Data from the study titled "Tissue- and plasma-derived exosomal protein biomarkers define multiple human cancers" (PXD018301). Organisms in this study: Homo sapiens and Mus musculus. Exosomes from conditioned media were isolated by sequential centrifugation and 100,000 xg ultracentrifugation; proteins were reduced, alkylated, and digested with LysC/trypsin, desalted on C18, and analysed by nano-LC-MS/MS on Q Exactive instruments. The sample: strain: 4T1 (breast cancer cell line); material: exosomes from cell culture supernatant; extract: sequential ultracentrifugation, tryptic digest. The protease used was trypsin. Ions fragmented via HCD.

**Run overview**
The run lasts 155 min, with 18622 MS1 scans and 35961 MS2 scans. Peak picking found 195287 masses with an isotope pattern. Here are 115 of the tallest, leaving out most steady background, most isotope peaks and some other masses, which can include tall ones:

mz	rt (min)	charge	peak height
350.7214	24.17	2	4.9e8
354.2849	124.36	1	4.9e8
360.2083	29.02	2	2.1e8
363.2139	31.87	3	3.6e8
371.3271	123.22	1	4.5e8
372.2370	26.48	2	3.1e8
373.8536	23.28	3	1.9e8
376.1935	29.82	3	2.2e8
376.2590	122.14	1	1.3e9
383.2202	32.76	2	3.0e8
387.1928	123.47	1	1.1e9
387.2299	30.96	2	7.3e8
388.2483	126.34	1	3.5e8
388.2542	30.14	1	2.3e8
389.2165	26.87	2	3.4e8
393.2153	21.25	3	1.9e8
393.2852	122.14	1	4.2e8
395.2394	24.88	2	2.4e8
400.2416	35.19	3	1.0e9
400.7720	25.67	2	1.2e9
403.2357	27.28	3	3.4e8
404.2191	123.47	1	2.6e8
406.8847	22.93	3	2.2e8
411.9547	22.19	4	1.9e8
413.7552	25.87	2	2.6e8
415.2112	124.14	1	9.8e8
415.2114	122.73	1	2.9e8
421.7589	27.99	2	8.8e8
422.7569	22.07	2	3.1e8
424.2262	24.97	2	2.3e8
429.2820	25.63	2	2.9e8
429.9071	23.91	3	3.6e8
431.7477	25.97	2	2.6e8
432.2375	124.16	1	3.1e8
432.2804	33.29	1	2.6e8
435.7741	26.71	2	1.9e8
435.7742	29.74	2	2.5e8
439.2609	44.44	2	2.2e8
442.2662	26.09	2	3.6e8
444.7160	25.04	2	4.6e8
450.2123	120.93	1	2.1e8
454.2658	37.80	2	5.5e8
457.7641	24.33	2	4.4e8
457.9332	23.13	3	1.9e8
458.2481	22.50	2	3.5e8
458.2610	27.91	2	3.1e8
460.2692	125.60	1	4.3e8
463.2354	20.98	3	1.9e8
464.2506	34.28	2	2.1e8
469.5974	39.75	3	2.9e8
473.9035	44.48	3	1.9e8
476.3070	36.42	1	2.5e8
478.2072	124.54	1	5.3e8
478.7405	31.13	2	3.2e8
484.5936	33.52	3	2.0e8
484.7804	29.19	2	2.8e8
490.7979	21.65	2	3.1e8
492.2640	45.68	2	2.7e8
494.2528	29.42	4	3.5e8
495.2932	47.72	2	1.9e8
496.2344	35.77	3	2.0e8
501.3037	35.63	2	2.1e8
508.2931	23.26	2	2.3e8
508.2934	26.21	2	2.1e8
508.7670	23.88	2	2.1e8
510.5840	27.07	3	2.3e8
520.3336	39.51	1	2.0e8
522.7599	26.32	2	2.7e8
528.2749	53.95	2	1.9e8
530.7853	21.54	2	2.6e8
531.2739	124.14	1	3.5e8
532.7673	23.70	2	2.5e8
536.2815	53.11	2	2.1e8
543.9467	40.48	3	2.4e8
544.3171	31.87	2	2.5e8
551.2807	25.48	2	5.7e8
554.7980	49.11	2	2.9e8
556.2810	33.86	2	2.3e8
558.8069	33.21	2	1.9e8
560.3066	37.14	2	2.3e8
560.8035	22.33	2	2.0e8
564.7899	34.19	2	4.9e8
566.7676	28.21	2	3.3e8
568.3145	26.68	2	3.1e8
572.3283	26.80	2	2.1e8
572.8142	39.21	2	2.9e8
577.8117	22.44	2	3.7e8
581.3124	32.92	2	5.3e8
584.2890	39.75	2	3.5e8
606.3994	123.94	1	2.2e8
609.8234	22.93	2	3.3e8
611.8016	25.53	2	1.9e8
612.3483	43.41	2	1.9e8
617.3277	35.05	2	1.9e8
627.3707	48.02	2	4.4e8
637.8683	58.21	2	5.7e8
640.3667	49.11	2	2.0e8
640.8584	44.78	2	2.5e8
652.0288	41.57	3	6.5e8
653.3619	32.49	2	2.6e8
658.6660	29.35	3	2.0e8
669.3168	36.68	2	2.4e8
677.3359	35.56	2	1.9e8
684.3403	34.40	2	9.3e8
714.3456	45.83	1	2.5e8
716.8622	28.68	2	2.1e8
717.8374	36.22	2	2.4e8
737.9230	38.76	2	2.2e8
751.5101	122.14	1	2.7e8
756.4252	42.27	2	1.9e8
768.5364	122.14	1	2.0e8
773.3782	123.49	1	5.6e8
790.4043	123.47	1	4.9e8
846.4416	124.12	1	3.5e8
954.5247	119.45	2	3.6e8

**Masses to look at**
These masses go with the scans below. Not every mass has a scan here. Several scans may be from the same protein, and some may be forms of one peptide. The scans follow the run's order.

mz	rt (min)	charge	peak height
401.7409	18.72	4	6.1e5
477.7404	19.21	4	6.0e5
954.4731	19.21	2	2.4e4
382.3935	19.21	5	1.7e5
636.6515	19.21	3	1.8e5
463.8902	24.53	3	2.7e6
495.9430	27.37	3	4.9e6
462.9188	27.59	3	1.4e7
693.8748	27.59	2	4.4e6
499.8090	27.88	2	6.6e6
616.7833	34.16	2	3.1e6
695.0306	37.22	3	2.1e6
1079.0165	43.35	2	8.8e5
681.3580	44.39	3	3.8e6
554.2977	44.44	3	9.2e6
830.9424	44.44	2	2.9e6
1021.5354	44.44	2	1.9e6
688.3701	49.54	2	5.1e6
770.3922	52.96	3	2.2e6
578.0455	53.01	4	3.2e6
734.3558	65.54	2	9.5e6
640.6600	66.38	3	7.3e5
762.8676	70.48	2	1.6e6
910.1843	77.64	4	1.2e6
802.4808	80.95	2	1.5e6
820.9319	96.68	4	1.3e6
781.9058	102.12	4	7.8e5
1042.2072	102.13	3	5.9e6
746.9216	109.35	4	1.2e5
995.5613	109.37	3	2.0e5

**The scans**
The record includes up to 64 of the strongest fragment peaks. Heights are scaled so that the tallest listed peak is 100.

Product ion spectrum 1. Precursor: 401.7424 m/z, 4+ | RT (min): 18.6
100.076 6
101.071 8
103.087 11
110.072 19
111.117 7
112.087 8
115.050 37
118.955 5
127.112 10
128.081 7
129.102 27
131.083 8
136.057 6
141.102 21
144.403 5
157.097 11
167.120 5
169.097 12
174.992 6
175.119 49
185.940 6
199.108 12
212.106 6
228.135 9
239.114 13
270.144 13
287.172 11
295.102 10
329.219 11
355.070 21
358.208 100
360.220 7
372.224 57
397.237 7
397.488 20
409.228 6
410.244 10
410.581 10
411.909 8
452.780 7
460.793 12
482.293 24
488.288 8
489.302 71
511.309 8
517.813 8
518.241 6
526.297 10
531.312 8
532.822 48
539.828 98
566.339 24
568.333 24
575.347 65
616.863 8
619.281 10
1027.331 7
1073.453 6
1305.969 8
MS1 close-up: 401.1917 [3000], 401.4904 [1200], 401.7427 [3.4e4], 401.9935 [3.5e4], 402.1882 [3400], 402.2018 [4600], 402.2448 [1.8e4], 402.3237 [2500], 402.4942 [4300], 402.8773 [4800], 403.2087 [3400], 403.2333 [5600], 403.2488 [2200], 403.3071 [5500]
Assigned peaks: no ion series assigned
Sequences that fit: no reliable match

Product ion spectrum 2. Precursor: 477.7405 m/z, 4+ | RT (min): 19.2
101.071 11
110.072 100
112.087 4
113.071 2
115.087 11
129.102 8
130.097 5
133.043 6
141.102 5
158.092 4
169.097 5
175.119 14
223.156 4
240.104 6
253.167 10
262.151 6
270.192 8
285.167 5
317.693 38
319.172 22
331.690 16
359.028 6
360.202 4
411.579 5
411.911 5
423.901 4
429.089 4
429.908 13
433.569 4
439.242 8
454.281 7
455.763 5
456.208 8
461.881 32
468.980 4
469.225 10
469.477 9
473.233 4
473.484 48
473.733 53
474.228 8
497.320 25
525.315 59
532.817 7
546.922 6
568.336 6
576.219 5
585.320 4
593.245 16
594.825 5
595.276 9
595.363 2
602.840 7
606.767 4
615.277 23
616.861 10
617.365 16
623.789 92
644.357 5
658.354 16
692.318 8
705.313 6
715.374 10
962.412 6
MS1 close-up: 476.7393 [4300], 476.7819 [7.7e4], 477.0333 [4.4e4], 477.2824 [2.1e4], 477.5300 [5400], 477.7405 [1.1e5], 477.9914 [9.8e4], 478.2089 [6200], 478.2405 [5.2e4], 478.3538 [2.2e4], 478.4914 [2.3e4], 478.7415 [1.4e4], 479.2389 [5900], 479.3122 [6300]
Assigned peaks: y1 (175.119), y2 (262.151), y3 (319.172), y4^2 (240.104), y5 (593.245), y9 (962.412), y11^2 (595.276), y12^2 (623.789), y13^2 (692.318), y13^3 (461.881), y16^3 (546.922), b2 (270.192), b4 (454.281), b5 (525.315), b6^2 (331.690), b7^2 (360.202), b13^2 (658.354), b13^3 (439.242), b14^2 (715.374), y1-17 (158.092), y5-17 (576.219), y12-17^2 (615.277), b2-17 (253.167), b6-18 (644.357), b12-18^2 (585.320), a5 (497.320), precursor-18^4 (473.233), precursor-17^4 (473.484), internal GAR (285.167), immonium Q (101.071), immonium H (110.072), immonium R-17 (112.087), immonium C(cam) (133.043), precursor-17^4 isotope (473.733)
Sequences that fit:
1. IRPSAHGARPGSQNC[+57.0215]GSR (99%)

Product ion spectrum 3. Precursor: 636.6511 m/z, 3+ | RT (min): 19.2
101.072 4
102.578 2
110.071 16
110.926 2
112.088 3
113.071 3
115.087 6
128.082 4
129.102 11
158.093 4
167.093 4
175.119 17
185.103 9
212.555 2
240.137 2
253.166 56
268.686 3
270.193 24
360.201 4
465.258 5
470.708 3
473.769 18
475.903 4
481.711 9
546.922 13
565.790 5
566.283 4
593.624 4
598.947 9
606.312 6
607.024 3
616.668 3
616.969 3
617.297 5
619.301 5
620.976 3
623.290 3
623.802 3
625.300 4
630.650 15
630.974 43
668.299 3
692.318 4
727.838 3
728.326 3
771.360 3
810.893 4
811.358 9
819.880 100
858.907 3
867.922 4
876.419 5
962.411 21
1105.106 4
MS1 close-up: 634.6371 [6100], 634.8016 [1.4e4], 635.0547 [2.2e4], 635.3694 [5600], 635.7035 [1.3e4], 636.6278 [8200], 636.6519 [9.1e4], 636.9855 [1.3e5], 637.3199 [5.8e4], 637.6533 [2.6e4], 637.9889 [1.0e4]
The same neutral mass as scan 2, at another charge and at about the same time. Recurring here: scan 2's b2, b7^2, y1, y9, y13^2 and y16^3.
Assigned peaks: y1 (175.119), y9 (962.411), y9^2 (481.711), y13^2 (692.318), y14^2 (727.838), y15^2 (771.360), y16^2 (819.880), y16^3 (546.922), b2 (270.193), b7^2 (360.201), b9^2 (473.769), y1-17 (158.093), b2-17 (253.166), b9-17^2 (465.258), b17-17^2 (858.907), precursor-18^3 (630.650), precursor-17^3 (630.974), immonium Q (101.072), immonium H (110.071), immonium R-17 (112.088)
Sequences that fit:
1. IRPSAHGARPGSQNC[+57.0215]GSR (90%)

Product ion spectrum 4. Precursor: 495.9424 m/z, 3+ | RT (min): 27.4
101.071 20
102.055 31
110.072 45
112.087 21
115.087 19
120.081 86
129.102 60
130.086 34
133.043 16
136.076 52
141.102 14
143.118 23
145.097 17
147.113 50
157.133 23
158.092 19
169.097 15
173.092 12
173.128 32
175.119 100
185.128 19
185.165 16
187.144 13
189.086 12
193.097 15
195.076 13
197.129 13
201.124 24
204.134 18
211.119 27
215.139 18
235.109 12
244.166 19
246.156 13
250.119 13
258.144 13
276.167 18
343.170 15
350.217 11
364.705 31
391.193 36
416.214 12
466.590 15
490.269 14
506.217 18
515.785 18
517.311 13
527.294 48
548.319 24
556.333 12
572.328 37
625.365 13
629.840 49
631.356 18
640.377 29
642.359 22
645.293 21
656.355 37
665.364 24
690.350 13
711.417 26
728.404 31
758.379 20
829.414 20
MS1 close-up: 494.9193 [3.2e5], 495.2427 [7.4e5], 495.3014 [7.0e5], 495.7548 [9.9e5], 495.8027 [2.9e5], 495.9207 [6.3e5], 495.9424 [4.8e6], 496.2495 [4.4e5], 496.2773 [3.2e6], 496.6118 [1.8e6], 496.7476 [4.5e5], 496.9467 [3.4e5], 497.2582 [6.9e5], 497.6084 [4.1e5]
Assigned peaks: y1 (175.119), y3 (391.193), y4 (506.217), y9^2 (515.785), y10^2 (572.328), y11^2 (629.840), b3 (343.170), b5 (527.294), b6 (640.377), b7 (711.417), b10^2 (548.319), b12^2 (656.355), y1-17 (158.092), y5-17 (645.293), y6-17 (758.379), y7-17 (829.414), b2-17 (211.119), precursor-17^3 (490.269), immonium E (102.055), immonium R-17 (112.087)
Sequences that fit:
1. ARDLALAIRDSER (99%)

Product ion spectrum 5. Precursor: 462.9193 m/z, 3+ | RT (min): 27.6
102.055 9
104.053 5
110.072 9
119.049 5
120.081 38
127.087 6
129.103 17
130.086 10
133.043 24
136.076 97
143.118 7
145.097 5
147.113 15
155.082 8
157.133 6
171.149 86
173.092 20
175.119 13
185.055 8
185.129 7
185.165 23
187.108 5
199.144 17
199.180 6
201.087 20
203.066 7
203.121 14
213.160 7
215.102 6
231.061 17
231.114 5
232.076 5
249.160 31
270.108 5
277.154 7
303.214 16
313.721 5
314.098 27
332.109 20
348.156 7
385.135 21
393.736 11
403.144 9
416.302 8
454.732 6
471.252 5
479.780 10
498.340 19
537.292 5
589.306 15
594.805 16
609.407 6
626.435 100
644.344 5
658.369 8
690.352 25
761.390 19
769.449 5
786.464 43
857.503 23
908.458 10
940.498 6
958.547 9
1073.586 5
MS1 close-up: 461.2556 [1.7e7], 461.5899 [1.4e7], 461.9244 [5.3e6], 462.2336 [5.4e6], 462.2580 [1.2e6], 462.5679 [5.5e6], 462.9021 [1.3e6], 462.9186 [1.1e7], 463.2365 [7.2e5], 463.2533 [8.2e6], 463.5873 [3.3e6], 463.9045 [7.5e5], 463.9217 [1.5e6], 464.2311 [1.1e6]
Assigned peaks: y1 (147.113), y2 (303.214), y3 (416.302), y5 (626.435), y5^2 (313.721), y6 (786.464), y6^2 (393.736), y7 (857.503), y8 (958.547), y8^2 (479.780), y9 (1073.586), y9^2 (537.292), y10^2 (594.805), y11^2 (644.344), b2 (199.144), y1-18 (129.103), y1-17 (130.086), y5-17 (609.407), a2 (171.149), internal DDT-18 (314.098), internal DDT (332.109), internal DDTA (403.144), immonium C(cam) (133.043)
Sequences that fit:
1. VVDDTAC[+57.0215]PLLRK (99%)
Probably mixed in: YLAEFATGNDRK, charge 3, m/z 462.23; its peaks: b2 (277.154), y5 (589.306), y6 (690.352), y7 (761.390), y8 (908.458)

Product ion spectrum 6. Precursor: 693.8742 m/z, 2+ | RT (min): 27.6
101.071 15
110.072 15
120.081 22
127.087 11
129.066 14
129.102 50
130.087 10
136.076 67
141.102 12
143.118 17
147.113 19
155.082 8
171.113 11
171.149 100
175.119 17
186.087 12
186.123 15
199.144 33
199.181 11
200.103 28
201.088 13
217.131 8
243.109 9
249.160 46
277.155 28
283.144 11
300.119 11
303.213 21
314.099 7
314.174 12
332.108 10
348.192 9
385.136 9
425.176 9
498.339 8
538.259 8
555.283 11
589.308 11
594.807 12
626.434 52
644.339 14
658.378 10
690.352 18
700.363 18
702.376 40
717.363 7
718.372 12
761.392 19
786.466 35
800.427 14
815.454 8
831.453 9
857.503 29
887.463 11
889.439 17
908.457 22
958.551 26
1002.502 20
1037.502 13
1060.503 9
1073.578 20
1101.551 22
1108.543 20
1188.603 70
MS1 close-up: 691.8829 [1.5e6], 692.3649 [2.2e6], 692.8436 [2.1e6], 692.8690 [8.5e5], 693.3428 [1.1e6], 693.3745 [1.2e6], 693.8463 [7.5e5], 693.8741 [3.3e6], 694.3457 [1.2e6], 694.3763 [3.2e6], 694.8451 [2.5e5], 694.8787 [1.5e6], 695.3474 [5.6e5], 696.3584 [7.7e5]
The same neutral mass as scan 5, at another charge and at about the same time. The peaks in common include that scan's y2, y5, y6, y7, y8, y9, y10^2 and y11^2.
Assigned peaks: y1 (147.113), y2 (303.213), y5 (626.434), y6 (786.466), y7 (857.503), y8 (958.551), y9 (1073.578), y10 (1188.603), y10^2 (594.807), y11^2 (644.339), b2 (199.144), b3 (314.174), y1-18 (129.102), y1-17 (130.087), a2 (171.149), internal DDT-18 (314.099), internal DDT (332.108)
Sequences that fit:
1. VVDDTAC[+57.0215]PLLRK (99%)

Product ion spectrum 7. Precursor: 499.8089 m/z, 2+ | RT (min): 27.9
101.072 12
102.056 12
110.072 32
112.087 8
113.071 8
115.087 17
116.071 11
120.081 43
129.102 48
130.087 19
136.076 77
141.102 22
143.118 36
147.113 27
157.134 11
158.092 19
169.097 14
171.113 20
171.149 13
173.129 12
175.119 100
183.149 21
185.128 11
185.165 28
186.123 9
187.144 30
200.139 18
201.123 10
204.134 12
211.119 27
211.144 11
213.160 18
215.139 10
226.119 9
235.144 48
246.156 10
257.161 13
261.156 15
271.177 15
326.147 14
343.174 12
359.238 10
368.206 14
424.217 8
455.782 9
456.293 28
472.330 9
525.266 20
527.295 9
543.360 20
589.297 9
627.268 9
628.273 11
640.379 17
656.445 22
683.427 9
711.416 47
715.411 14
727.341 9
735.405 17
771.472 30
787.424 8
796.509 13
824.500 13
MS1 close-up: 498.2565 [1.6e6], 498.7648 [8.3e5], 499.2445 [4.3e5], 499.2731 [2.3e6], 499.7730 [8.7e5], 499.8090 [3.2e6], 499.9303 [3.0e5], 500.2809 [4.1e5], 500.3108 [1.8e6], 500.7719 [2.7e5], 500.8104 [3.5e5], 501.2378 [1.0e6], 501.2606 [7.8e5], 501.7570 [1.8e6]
Against scan 4, the neutral mass is about 487.20 Da lighter. Recurring here: scan 4's b3, b5, b6, b7 and y1.
Assigned peaks: y1 (175.119), y3 (359.238), y4 (472.330), y5 (543.360), y6 (656.445), y7 (771.472), b3 (343.174), b5 (527.295), b6 (640.379), b7 (711.416), b8 (824.500), y1-17 (158.092), y2-17 (271.177), y8-17^2 (455.782), b2-17 (211.119), b3-17 (326.147), a8 (796.509), immonium R-17 (112.087)
Sequences that fit:
1. ARDLALAIR (99%)

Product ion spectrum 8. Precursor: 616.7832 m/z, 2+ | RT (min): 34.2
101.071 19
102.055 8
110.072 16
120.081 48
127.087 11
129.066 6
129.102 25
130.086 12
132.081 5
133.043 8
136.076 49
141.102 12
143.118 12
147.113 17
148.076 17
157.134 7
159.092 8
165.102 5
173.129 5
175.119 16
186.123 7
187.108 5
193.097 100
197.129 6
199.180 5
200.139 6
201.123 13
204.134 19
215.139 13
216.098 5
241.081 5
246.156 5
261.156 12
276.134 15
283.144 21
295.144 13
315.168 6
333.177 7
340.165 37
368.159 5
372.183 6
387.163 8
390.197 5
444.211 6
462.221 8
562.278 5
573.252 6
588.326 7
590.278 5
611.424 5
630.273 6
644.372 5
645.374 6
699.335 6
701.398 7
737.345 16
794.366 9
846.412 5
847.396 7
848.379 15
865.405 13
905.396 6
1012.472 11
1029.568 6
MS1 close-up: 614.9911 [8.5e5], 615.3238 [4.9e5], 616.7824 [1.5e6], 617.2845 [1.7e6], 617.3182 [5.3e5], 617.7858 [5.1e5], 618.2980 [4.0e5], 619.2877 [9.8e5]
Assigned peaks: no ion series assigned
Sequences that fit: no peptide assigned

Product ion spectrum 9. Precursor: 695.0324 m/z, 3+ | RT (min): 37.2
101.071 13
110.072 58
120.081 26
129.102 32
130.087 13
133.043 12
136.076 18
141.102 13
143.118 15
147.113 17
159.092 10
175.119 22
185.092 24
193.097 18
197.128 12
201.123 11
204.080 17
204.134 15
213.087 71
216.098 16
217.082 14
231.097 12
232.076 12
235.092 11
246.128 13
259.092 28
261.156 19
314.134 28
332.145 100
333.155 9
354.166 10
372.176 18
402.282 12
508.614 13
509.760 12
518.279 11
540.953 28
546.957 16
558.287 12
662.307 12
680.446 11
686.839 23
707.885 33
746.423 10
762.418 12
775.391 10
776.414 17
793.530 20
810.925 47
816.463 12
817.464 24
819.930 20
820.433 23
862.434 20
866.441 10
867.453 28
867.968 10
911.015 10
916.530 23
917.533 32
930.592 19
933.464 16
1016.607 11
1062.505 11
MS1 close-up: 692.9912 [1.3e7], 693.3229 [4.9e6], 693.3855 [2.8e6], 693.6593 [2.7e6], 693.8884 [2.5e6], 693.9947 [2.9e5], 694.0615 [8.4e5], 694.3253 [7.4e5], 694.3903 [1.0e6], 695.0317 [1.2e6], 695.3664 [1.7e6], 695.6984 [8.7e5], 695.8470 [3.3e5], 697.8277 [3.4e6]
Assigned peaks: y2 (235.092), y3 (332.145), b6 (680.446), b7 (793.530), b8 (930.592), b12^2 (707.885), b13^2 (776.414), b14^2 (819.930), y2-18 (217.082), y3-18 (314.134), b14-18^2 (810.925), immonium H (110.072), b14^2 isotope (820.433)
Sequences that fit:
1. RLSPLLLHHTMDHSIPDT (90%)

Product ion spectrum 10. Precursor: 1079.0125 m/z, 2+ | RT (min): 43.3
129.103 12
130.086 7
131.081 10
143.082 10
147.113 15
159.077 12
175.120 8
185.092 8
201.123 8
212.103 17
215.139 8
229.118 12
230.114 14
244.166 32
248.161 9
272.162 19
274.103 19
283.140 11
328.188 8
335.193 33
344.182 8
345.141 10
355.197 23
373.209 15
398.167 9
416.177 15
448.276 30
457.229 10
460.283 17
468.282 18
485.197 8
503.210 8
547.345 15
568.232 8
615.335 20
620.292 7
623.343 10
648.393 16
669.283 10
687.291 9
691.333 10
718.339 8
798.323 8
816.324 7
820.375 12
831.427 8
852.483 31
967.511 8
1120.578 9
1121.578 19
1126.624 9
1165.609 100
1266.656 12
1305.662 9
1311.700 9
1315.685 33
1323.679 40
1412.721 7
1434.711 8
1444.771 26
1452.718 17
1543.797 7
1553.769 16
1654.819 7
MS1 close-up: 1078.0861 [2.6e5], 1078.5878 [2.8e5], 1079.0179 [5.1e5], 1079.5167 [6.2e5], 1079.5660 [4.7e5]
Assigned peaks: y1 (147.113), y2 (248.161), y3 (335.193), y4 (448.276), y5 (547.345), y6 (648.393), y8 (852.483), y9 (967.511), y11 (1165.609), y12 (1266.656), y13 (1323.679), y14 (1452.718), y15 (1553.769), y16 (1654.819), b2 (143.082), b3 (230.114), b5 (416.177), b6 (503.210), y1-18 (129.103), y1-17 (130.086), y13-18 (1305.662), y14-18 (1434.711), b3-18 (212.103), b4-18 (283.140), b5-18 (398.167), b6-18 (485.197), b8-18 (687.291), internal AS-28 (131.081), internal AS (159.077), internal TV (201.123), internal SAD (274.103), internal ASAD (345.141)
Sequences that fit:
1. AASADSTTEGTPTDGFTVLSTK (99%)

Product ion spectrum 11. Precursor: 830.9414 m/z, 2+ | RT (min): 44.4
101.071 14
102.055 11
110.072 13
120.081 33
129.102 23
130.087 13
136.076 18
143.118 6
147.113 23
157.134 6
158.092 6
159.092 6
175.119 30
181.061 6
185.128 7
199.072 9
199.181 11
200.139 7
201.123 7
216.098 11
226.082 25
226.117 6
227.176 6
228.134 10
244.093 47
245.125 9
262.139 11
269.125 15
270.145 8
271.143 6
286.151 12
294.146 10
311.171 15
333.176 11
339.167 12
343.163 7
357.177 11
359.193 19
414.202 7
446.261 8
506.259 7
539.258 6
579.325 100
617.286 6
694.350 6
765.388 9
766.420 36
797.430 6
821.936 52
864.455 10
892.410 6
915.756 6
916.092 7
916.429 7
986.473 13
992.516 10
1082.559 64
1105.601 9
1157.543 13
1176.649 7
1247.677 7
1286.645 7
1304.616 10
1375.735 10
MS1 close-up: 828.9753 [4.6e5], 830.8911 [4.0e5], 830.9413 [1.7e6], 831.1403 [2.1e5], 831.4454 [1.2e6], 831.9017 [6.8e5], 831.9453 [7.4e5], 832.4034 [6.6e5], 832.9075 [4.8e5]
Assigned peaks: y1 (175.119), y5 (579.325), y6 (694.350), y7 (765.388), y8 (864.455), y9 (992.516), y10 (1105.601), y11 (1176.649), y12 (1247.677), y13 (1375.735), y14^2 (766.420), b2 (286.151), b7 (797.430), b10 (1082.559), b12 (1286.645), y1-17 (158.092), y2-17 (245.125), b2-17 (269.125), b5-17 (539.258), a1 (102.055), precursor-18^2 (821.936), internal AL-28 (157.134), internal AL (185.128), internal QV-28 (200.139), internal IS (201.123), internal QV (228.134), internal ADG (244.093), internal QAA (271.143), internal VADG (343.163), immonium Q (101.071), immonium F (120.081)
Sequences that fit:
1. ERQAALQVADGFISR (99%)

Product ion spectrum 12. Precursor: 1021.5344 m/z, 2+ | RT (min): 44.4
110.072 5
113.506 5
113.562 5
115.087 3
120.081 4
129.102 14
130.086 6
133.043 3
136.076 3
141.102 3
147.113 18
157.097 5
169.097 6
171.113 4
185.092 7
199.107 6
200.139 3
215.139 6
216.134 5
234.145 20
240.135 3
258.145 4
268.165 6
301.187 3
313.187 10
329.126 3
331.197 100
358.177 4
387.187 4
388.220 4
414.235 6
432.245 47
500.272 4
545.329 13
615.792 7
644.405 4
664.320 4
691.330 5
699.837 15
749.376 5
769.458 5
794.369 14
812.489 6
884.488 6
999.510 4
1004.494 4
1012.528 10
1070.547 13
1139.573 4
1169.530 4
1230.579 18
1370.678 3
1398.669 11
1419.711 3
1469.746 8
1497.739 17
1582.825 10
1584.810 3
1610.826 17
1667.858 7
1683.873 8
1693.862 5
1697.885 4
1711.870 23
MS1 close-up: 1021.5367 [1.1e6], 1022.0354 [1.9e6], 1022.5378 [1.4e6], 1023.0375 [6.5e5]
Assigned peaks: y1 (147.113), y2 (234.145), y3 (331.197), y4 (432.245), y5 (545.329), y8 (812.489), b2 (157.097), b3 (258.145), b4 (387.187), b5 (500.272), b7 (769.458), b8 (884.488), b10 (1070.547), b11 (1230.579), b11^2 (615.792), b12^2 (664.320), b13 (1398.669), b13^2 (699.837), b14 (1497.739), b14^2 (749.376), b15 (1610.826), b16 (1711.870), y1-17 (130.086), y2-18 (216.134), y3-18 (313.187), y4-18 (414.235), b3-18 (240.135), b13-17^2 (691.330), b16-18 (1693.862), a2 (129.102), a13 (1370.678), a14 (1469.746), a15 (1582.825), a16 (1683.873), precursor-18^2 (1012.528), internal PA-28 (141.102), internal PA (169.097), internal AV (171.113), internal PS (185.092), internal TP (199.107), internal IT (215.139), internal PAV (268.165), internal C[+57.0215]PA (329.126), immonium C(cam) (133.043)
Sequences that fit:
1. GVTEILRDGEC[+57.0215]PAVITPSK (99%)

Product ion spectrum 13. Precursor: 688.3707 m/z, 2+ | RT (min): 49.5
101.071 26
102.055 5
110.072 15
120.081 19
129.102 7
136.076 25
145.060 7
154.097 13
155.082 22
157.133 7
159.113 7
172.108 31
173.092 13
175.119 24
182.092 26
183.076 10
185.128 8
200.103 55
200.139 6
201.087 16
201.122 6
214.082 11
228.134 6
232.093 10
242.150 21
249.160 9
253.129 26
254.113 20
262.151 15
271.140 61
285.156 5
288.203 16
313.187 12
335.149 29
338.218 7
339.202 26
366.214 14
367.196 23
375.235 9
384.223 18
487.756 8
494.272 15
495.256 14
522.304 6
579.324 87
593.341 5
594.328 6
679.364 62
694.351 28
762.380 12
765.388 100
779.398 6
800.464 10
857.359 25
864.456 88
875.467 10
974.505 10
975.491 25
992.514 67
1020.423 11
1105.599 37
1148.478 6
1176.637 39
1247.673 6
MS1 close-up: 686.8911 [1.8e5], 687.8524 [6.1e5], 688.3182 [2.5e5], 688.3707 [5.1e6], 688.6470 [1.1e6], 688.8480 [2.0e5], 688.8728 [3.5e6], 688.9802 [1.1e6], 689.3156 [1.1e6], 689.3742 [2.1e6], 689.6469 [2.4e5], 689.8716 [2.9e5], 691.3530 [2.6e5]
Compared with scan 11, this peptide measures about 285.14 Da lighter. Recurring here: that scan's y5, y6, y7, y8, y9, y10, y11 and y12.
Assigned peaks: y1 (175.119), y2 (262.151), y3 (375.235), y4 (522.304), y5 (579.324), y6 (694.351), y7 (765.388), y8 (864.456), y9 (992.514), y10 (1105.599), y11 (1176.637), y12 (1247.673), b2 (200.103), b3 (271.140), b4 (384.223), y9-18 (974.505), y9-17 (975.491), y9-18^2 (487.756), b2-18 (182.092), b2-17 (183.076), b3-18 (253.129), b3-17 (254.113), b4-18 (366.214), b4-17 (367.196), b5-18 (494.272), b5-17 (495.256), b6-18 (593.341), b6-17 (594.328), b8-18 (779.398), a1 (101.071), a2 (172.108), precursor-18^2 (679.364), internal AL-28 (157.133), internal AL (185.128), internal QV-28 (200.139), internal IS (201.122), internal QV (228.134), internal LQ (242.150), internal ALQ (313.187), immonium F (120.081)
Sequences that fit:
1. QAALQVADGFISR (99%)
Probably mixed in: SGSVFLTSHQYPFYDC[+57.0215]R, charge 3, m/z 688.65; its peaks: b2 (145.060), b3 (232.093), y2 (335.149), y6 (857.359), y7 (1020.423), y8 (1148.478)

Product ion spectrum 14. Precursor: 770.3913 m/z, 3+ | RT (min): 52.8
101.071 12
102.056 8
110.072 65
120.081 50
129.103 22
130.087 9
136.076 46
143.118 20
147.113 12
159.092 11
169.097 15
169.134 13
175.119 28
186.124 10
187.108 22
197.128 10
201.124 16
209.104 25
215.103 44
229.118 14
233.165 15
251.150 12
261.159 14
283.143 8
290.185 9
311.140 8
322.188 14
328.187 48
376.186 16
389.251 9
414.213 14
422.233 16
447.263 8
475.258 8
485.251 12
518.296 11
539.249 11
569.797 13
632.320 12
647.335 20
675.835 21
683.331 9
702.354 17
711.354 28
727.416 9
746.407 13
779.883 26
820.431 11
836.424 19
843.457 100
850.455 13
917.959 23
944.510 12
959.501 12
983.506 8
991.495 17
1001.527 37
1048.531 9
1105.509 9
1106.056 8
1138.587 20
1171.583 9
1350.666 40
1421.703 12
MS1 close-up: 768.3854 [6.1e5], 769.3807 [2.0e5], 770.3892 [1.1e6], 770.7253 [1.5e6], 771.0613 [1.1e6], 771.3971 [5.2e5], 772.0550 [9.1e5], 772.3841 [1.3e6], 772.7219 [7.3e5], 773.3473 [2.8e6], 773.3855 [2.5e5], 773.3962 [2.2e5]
Assigned peaks: y1 (175.119), y3 (389.251), y4 (518.296), y5 (647.335), y6 (746.407), y7 (843.457), y7^2 (422.233), y9 (1001.527), y10 (1138.587), y10^2 (569.797), y12 (1350.666), y12^2 (675.835), y13 (1421.703), y13^2 (711.354), y14^2 (779.883), y15^2 (836.424), y16^2 (917.959), y17^2 (991.495), b2 (215.103), b3 (328.187), b4 (475.258), b8 (959.501), b10 (1171.583), y3-18^2 (186.124), y13-18^2 (702.354), a2 (187.108), a4 (447.263), internal AP (169.097), internal PV-28 (169.134), internal PV (197.128), internal DL-28 (201.124), internal HA (209.104), internal DL (229.118), internal LF-28 (233.165), internal LH (251.150), internal LF (261.159), internal FY-28 (283.143), internal FY (311.140), internal LHA (322.188), internal DLF (376.186), internal YLH (414.213), internal YLHA (485.251), internal DLFY (539.249), immonium E (102.056), immonium H (110.072), immonium F (120.081), immonium Y (136.076)
Sequences that fit:
1. VDLFYLHAPDHSAPVEETLR (99%)

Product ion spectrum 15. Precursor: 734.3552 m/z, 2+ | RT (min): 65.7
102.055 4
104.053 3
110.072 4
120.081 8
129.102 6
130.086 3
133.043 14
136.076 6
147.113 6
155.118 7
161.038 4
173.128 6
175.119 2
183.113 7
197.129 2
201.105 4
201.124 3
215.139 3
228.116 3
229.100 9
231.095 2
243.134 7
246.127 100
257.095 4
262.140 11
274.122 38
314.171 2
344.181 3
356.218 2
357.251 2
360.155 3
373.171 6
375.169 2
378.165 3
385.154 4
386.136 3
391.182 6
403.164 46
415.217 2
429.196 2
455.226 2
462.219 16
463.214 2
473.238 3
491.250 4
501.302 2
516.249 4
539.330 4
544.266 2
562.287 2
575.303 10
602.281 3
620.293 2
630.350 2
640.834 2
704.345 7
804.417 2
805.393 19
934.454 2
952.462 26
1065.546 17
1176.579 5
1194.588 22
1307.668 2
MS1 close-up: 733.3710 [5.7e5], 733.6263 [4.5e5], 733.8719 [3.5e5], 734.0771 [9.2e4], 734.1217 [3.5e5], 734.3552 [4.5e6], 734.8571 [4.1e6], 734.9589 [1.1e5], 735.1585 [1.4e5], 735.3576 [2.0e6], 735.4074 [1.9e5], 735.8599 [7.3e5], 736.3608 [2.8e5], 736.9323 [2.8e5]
Assigned peaks: y1 (147.113), y2 (262.140), y3 (391.182), y4 (462.219), y5 (575.303), y6 (704.345), y7 (805.393), y8 (952.462), y9 (1065.546), y10 (1194.588), y11 (1307.668), b2 (274.122), b3 (403.164), b4 (516.249), y1-18 (129.102), y1-17 (130.086), y3-18 (373.171), y8-18 (934.454), y10-18 (1176.579), b3-18 (385.154), a1 (133.043), a2 (246.127), a3 (375.169), internal LE-28 (215.139), internal LE (243.134), internal ELA (314.171), internal TEL (344.181), internal LEL (356.218), internal FTE-18 (360.155), internal FTE (378.165), internal TELA (415.217), internal LAED (429.196), internal ELFT (491.250), immonium E (102.055), immonium F (120.081)
Sequences that fit:
1. C[+57.0215]LELFTELAEDK (99%)

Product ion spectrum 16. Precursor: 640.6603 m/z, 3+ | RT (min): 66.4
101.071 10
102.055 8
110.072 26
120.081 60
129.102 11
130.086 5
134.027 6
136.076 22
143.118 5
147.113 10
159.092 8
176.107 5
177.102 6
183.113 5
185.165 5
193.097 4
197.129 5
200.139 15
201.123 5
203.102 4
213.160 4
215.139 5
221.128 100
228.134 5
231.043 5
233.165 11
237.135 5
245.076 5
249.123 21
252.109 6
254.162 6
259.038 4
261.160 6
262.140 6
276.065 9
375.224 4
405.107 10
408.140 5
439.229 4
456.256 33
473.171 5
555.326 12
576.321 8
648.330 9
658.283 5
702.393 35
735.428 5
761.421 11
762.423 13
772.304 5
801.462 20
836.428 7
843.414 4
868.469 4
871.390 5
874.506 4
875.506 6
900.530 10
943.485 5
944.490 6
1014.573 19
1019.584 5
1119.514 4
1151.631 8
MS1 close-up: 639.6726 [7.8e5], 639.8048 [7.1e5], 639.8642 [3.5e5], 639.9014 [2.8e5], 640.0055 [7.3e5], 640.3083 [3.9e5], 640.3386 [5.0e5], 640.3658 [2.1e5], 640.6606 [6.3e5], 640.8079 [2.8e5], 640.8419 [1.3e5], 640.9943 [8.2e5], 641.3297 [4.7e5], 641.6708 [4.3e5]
Assigned peaks: y2 (203.102), y4 (456.256), y5 (555.326), y6 (702.393), y7 (801.462), y8 (900.530), y9 (1014.573), y10 (1151.631), y10^2 (576.321), y14^2 (836.428), b2 (249.123), b9 (1119.514), y4-17 (439.229), a2 (221.128), internal VP (197.129), internal ED (245.076), internal HN (252.109), internal PR (254.162), internal EDY (408.140), immonium E (102.055), immonium H (110.072), immonium F (120.081), immonium Y (136.076)
Sequences that fit:
1. TFEDYLHNVVFVPRPS (99%)

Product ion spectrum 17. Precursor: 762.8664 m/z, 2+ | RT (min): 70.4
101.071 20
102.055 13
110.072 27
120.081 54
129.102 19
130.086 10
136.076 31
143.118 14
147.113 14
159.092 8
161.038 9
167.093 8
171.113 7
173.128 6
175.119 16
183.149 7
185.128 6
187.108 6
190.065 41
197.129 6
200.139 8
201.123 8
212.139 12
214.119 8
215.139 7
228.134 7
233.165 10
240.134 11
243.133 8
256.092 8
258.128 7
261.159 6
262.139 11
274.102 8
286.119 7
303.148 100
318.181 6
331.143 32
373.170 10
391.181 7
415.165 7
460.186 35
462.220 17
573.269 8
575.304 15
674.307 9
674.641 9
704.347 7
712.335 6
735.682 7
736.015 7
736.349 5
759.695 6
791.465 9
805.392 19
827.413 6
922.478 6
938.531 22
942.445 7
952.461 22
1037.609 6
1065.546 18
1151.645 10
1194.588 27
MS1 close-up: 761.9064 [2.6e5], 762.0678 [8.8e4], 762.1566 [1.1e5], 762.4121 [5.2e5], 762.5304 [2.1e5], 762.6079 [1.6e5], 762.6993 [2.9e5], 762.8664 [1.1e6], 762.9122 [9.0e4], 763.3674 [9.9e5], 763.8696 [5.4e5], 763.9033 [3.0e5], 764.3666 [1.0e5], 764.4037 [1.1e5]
Against scan 15, this peptide measures about 57.02 Da heavier. Recurring here: scan 15's y3, y4, y5, y6, y7, y8, y9 and y10. Shifted by that mass: scan 15's b2 to 331.143, b3 to 460.186, b4 to 573.269.
Assigned peaks: y1 (147.113), y2 (262.139), y3 (391.181), y4 (462.220), y5 (575.304), y6 (704.347), y7 (805.392), y8 (952.461), y9 (1065.546), y10 (1194.588), b2 (331.143), b3 (460.186), b4 (573.269), y1-18 (129.102), y1-17 (130.086), y3-18 (373.170), a1 (190.065), a2 (303.148), internal LA (185.128), internal LE-28 (215.139), internal LF-28 (233.165), internal LE (243.133), internal LF (261.159), immonium E (102.055), immonium F (120.081)
Sequences that fit:
1. [+57.0215]-C[+57.0215]LELFTELAEDK (65%)

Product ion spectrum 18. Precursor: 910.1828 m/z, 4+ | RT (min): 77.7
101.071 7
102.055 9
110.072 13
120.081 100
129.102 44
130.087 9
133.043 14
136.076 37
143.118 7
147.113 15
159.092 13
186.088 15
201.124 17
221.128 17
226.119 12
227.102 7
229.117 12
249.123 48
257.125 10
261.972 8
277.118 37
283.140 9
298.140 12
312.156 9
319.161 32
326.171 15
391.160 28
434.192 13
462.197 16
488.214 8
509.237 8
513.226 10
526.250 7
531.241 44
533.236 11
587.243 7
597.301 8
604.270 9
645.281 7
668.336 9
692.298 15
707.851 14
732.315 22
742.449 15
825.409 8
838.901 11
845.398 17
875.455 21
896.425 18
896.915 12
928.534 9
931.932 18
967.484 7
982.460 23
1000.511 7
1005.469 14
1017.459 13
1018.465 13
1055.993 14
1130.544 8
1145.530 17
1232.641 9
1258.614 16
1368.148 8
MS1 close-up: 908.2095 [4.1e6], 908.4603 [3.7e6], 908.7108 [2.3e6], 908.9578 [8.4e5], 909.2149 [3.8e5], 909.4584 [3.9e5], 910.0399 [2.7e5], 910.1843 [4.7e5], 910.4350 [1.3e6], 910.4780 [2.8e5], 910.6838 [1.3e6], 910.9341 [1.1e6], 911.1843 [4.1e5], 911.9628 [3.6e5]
Assigned peaks: y1 (147.113), y3 (319.161), y4 (434.192), y5 (531.241), y6 (645.281), y7 (732.315), y8 (845.398), y9 (982.460), y10 (1145.530), y11 (1258.614), y13^2 (707.851), y15^2 (838.901), y16^2 (896.425), y17^2 (931.932), y18^2 (1005.469), y19^2 (1055.993), y25^2 (1368.148), b2 (277.118), b3 (391.160), b4 (462.197), b5 (533.236), b6 (604.270), y1-18 (129.102), y1-17 (130.087), y5-18 (513.226), b6-17 (587.243), a2 (249.123), internal NA (186.088), internal VT (201.124), internal PE (227.102), internal VE (229.117), internal NAA (257.125), internal PEA (298.140), internal PEAVE (526.250), immonium E (102.055), immonium H (110.072), immonium F (120.081), immonium Y (136.076)
Sequences that fit:
1. FENAAAGNKPEAVEVTFADFDGVLYHISNPN[+0.9840]GDK (98%)

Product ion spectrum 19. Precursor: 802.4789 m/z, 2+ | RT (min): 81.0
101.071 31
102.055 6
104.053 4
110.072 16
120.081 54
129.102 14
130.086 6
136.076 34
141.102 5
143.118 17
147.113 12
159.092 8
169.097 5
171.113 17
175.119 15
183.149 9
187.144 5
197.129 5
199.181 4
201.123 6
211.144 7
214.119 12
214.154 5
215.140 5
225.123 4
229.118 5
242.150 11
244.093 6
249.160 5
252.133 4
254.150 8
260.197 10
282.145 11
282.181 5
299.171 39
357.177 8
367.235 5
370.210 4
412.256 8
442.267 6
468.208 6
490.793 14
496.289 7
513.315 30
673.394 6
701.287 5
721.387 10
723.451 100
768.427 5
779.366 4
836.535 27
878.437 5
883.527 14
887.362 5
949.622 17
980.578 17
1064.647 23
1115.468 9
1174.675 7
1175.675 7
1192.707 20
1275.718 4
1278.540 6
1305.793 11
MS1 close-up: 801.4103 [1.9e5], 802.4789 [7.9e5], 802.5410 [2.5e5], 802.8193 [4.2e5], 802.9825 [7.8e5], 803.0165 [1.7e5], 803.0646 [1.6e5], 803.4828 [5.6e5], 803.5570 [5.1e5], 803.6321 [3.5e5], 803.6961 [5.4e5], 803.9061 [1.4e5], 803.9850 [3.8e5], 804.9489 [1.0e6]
Assigned peaks: y1 (175.119), y4 (513.315), y6 (723.451), y7 (836.535), y8 (949.622), y9 (1064.647), y10 (1192.707), y11 (1305.793), b2 (171.113), b3 (299.171), b4 (412.256), b7 (768.427), y4-17 (496.289), y10-17 (1175.675), b3-17 (282.145), a2 (143.118), internal LP-28 (183.149), internal DL-28 (201.123), internal LP (211.144), internal LQ-28 (214.154), internal DL (229.118), internal LQ (242.150), internal QD (244.093), internal LQD (357.177), internal QLQ (370.210), immonium Q (101.071)
Sequences that fit:
1. GLQLQDLLPLPLQR (99%)

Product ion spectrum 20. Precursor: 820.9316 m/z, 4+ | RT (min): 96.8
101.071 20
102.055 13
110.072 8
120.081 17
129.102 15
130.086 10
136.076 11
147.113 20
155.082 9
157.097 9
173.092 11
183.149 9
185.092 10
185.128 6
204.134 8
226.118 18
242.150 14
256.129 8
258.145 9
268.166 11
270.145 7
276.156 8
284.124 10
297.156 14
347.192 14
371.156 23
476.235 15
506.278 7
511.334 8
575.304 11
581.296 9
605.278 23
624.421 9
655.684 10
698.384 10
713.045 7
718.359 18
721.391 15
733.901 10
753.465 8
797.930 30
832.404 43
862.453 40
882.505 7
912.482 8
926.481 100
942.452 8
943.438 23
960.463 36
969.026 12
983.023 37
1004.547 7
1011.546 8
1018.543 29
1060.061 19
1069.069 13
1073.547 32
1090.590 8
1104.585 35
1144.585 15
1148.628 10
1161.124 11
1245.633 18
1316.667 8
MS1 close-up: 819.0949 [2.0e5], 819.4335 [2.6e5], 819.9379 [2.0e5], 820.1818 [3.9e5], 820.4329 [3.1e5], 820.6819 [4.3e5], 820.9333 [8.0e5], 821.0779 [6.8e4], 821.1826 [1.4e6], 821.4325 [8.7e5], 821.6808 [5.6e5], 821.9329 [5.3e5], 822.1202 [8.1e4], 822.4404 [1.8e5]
Assigned peaks: y1 (147.113), y2 (276.156), y3 (347.192), y4 (476.235), y5 (605.278), y6 (718.359), y7 (832.404), y8 (960.463), y9 (1073.547), y10 (1144.585), y11 (1245.633), y12 (1316.667), b4 (511.334), b5 (624.421), b6 (753.465), b7 (882.505), b8 (1011.546), b8^2 (506.278), b11^2 (698.384), b12^2 (733.901), b13^2 (797.930), b14^2 (862.453), b14^3 (575.304), b15^2 (926.481), b16^2 (983.023), b16^3 (655.684), b17^2 (1018.543), b18^2 (1069.069), b18^3 (713.045), b19^2 (1104.585), b20^2 (1161.124), y1-18 (129.102), y1-17 (130.086), y2-18 (258.145), y8-18 (942.452), y8-17 (943.438), b18-18^2 (1060.061), internal AT-18 (155.082), internal AT (173.092), internal LA (185.128), internal IQ (242.150), immonium Q (101.071), immonium E (102.055)
Sequences that fit:
1. RIQLLEEELDRAQEQLATALQNLEEAEK (99%)

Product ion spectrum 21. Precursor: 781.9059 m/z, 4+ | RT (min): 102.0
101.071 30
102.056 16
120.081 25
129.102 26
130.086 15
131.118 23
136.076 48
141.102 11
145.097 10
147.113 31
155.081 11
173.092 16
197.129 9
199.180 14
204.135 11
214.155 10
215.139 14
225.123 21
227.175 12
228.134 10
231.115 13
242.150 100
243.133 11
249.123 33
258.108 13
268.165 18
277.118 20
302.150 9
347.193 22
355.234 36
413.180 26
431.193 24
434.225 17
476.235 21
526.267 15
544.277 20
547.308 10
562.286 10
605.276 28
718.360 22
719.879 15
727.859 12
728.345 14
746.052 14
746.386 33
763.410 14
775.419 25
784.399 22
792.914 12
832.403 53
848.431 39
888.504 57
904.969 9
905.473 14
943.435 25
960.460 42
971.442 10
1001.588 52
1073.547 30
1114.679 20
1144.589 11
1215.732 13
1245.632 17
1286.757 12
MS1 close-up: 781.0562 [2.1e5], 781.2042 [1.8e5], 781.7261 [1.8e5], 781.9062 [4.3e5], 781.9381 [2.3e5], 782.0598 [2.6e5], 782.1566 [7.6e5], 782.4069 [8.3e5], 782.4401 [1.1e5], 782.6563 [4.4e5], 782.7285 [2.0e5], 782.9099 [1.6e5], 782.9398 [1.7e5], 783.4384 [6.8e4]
Relative to scan 20, the neutral mass is about 156.10 Da lighter. The peaks in common include that scan's y4, y5, y6, y7, y8, y9, y10 and y11. Moved by the same mass, divided by the ion's charge: that scan's b4 to 355.234 (b3 here), b13^2 to 719.879 (b12^2 here), b14^2 to 784.399 (b13^2 here), b15^2 to 848.431 (b14^2 here), b16^2 to 904.969 (b15^2 here).
Assigned peaks: y1 (147.113), y3 (347.193), y4 (476.235), y5 (605.276), y6 (718.360), y7 (832.403), y8 (960.460), y9 (1073.547), y10 (1144.589), y11 (1245.632), b2 (242.150), b3 (355.234), b12^2 (719.879), b13^2 (784.399), b14^2 (848.431), b15^2 (904.969), y1-18 (129.102), y1-17 (130.086), y8-17 (943.435), b2-17 (225.123), a2 (214.155), internal AT-28 (145.097), internal AT-18 (155.081), internal AT (173.092), internal LL-28 (199.180), internal LE-28 (215.139), internal LL (227.175), internal NL (228.134), internal LE (243.133), internal QE (258.108), immonium Q (101.071), immonium E (102.056), b15^2 isotope (905.473)
Sequences that fit:
1. IQLLEEELDRAQEQLATALQNLEEAEK (99%)
Probably mixed in: EFATLIIDILSEAK, charge 2, m/z 781.94; its peaks: b2 (277.118), y4 (434.225), y5 (547.308), b5 (562.286), y7 (775.419), y8 (888.504), y9 (1001.588), y10 (1114.679), y12 (1286.757)

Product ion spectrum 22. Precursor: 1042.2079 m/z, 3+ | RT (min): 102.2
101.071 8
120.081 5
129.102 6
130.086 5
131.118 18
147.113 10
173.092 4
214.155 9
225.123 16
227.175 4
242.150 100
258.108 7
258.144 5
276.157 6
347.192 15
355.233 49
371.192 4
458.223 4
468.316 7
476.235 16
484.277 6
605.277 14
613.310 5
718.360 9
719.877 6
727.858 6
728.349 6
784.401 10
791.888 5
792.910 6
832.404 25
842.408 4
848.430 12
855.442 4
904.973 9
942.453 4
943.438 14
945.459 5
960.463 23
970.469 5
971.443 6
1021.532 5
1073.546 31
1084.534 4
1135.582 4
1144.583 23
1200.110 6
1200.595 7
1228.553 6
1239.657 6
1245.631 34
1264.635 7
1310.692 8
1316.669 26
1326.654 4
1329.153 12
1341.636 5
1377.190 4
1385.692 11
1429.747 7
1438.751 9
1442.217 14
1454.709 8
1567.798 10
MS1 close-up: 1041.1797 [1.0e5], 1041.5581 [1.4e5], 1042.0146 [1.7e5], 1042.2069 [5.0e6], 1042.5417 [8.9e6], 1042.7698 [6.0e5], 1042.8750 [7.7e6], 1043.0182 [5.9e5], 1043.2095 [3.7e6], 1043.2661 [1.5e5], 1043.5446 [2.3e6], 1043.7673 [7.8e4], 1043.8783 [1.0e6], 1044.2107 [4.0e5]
The same neutral mass as scan 21, at another charge and at about the same time. Recurring here: that scan's y4, y5, y6, y7, y8, y9, y10 and y11.
Assigned peaks: y1 (147.113), y2 (276.157), y3 (347.192), y4 (476.235), y5 (605.277), y6 (718.360), y7 (832.404), y8 (960.463), y9 (1073.546), y10 (1144.583), y11 (1245.631), y12 (1316.669), y13 (1429.747), y18^2 (1021.532), y20^2 (1135.582), y21^2 (1200.110), y22^2 (1264.635), y23^2 (1329.153), y24^2 (1385.692), b2 (242.150), b3 (355.233), b4 (468.316), b7 (855.442), b10 (1239.657), b11 (1310.692), b12 (1438.751), b12^2 (719.877), b13 (1567.798), b13^2 (784.401), b14^2 (848.430), b15^2 (904.973), y1-18 (129.102), y1-17 (130.086), y2-18 (258.144), y4-18 (458.223), y8-18 (942.453), y8-17 (943.438), b2-17 (225.123), a2 (214.155), internal AT (173.092), internal LL (227.175), internal QE (258.108), internal EQL (371.192), internal QLLE (484.277), immonium Q (101.071)
Sequences that fit:
1. IQLLEEELDRAQEQLATALQNLEEAEK (99%)

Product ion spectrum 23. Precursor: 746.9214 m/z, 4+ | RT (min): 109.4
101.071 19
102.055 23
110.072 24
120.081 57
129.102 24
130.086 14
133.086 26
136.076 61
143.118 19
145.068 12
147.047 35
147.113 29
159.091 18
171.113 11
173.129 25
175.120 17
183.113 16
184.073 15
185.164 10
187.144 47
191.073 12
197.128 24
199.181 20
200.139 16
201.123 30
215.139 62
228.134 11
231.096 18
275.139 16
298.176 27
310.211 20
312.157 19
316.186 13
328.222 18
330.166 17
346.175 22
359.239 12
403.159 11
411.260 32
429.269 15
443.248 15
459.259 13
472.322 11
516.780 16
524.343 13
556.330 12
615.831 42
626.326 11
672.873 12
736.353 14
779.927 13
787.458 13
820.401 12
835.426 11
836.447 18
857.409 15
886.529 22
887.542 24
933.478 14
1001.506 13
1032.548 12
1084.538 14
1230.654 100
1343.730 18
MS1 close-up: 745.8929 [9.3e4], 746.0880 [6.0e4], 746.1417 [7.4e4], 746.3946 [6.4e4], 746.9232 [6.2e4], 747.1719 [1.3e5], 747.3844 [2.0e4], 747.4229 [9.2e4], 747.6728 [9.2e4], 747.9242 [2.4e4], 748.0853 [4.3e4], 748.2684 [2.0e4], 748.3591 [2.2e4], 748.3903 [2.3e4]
Assigned peaks: y1 (147.113), y6 (820.401), y7 (933.478), y8 (1032.548), y8^2 (516.780), y10 (1230.654), y10^2 (615.831), y11 (1343.730), b2 (201.123), b3 (330.166), b4 (443.248), b5 (556.330), b10 (1001.506), y1-18 (129.102), y1-17 (130.086), b2-18 (183.113), b3-18 (312.157), a2 (173.129), internal PTV (298.176), internal ILT-18 (310.211), internal LTT (316.186), internal ILT (328.222), internal IPTV (411.260), internal ILTT (429.269), immonium E (102.055), immonium H (110.072), immonium Y (136.076)
Sequences that fit:
1. VTEILTTAGDVITLTIIPTVIYEHMIK (90%)

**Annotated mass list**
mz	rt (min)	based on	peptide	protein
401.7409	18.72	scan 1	not assigned	-
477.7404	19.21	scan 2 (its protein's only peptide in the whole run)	IRPSAHGARPGSQNC[+57.0215]GSR	Limd1 (rests on one peptide)
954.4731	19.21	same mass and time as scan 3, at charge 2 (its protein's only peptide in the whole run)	IRPSAHGARPGSQNC[+57.0215]GSR	Limd1 (rests on one peptide)
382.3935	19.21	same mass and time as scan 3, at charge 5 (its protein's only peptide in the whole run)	IRPSAHGARPGSQNC[+57.0215]GSR	Limd1 (rests on one peptide)
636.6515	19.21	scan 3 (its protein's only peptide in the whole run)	IRPSAHGARPGSQNC[+57.0215]GSR	Limd1 (rests on one peptide)
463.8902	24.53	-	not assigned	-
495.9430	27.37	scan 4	ARDLALAIRDSER	Capg
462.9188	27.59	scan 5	VVDDTAC[+57.0215]PLLRK	Slc44a2
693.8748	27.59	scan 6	VVDDTAC[+57.0215]PLLRK	Slc44a2
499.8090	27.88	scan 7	ARDLALAIR	Capg
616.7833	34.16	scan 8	not assigned	-
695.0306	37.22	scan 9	RLSPLLLHHTMDHSIPDT	Sdcbp2
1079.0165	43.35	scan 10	AASADSTTEGTPTDGFTVLSTK	Macroh2a1
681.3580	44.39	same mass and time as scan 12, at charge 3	GVTEILRDGEC[+57.0215]PAVITPSK	Slc44a2
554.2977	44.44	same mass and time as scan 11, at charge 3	ERQAALQVADGFISR	Capg
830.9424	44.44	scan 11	ERQAALQVADGFISR	Capg
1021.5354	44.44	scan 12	GVTEILRDGEC[+57.0215]PAVITPSK	Slc44a2
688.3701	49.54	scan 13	QAALQVADGFISR	Capg
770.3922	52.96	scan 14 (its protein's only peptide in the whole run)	VDLFYLHAPDHSAPVEETLR	AKR7L (rests on one peptide)
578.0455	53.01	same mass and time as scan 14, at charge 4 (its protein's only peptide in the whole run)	VDLFYLHAPDHSAPVEETLR	AKR7L (rests on one peptide)
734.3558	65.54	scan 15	C[+57.0215]LELFTELAEDK	Hsp90aa1
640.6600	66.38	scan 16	TFEDYLHNVVFVPRPS	Insr
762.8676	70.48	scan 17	[+57.0215]-C[+57.0215]LELFTELAEDK (uncertain)	Hsp90aa1, if the peptide is right
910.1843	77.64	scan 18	FENAAAGNKPEAVEVTFADFDGVLYHISNPN[+0.9840]GDK	Arpc2
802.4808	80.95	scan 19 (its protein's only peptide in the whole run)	GLQLQDLLPLPLQR	Arhgef39 (rests on one peptide)
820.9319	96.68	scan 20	RIQLLEEELDRAQEQLATALQNLEEAEK	Tpm4
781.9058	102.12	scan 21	IQLLEEELDRAQEQLATALQNLEEAEK	Tpm4
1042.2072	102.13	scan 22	IQLLEEELDRAQEQLATALQNLEEAEK	Tpm4
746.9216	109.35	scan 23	VTEILTTAGDVITLTIIPTVIYEHMIK	Sdcbp2
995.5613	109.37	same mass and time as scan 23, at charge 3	VTEILTTAGDVITLTIIPTVIYEHMIK	Sdcbp2

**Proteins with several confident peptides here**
- Scans 4, 7, 11 and 13: 4 peptides of Macrophage-capping protein (Capg, P24452). These scans cover residues 192-204 and 309-323 of its 352 residues.
- Scans 5, 6 and 12: 2 peptides of Choline transporter-like protein 2 (Slc44a2, Q8BY89). These scans cover residues 148-166 and 395-406 of its 706 residues.
- Scans 9 and 23: 2 peptides of Syntenin-2 (Sdcbp2, Q99JZ0). These scans cover residues 248-292 of its 292 residues.
- Scans 20, 21 and 22: 2 peptides of Tropomyosin alpha-4 chain (Tpm4, Q6IRU2). These scans cover residues 55-82 of its 248 residues.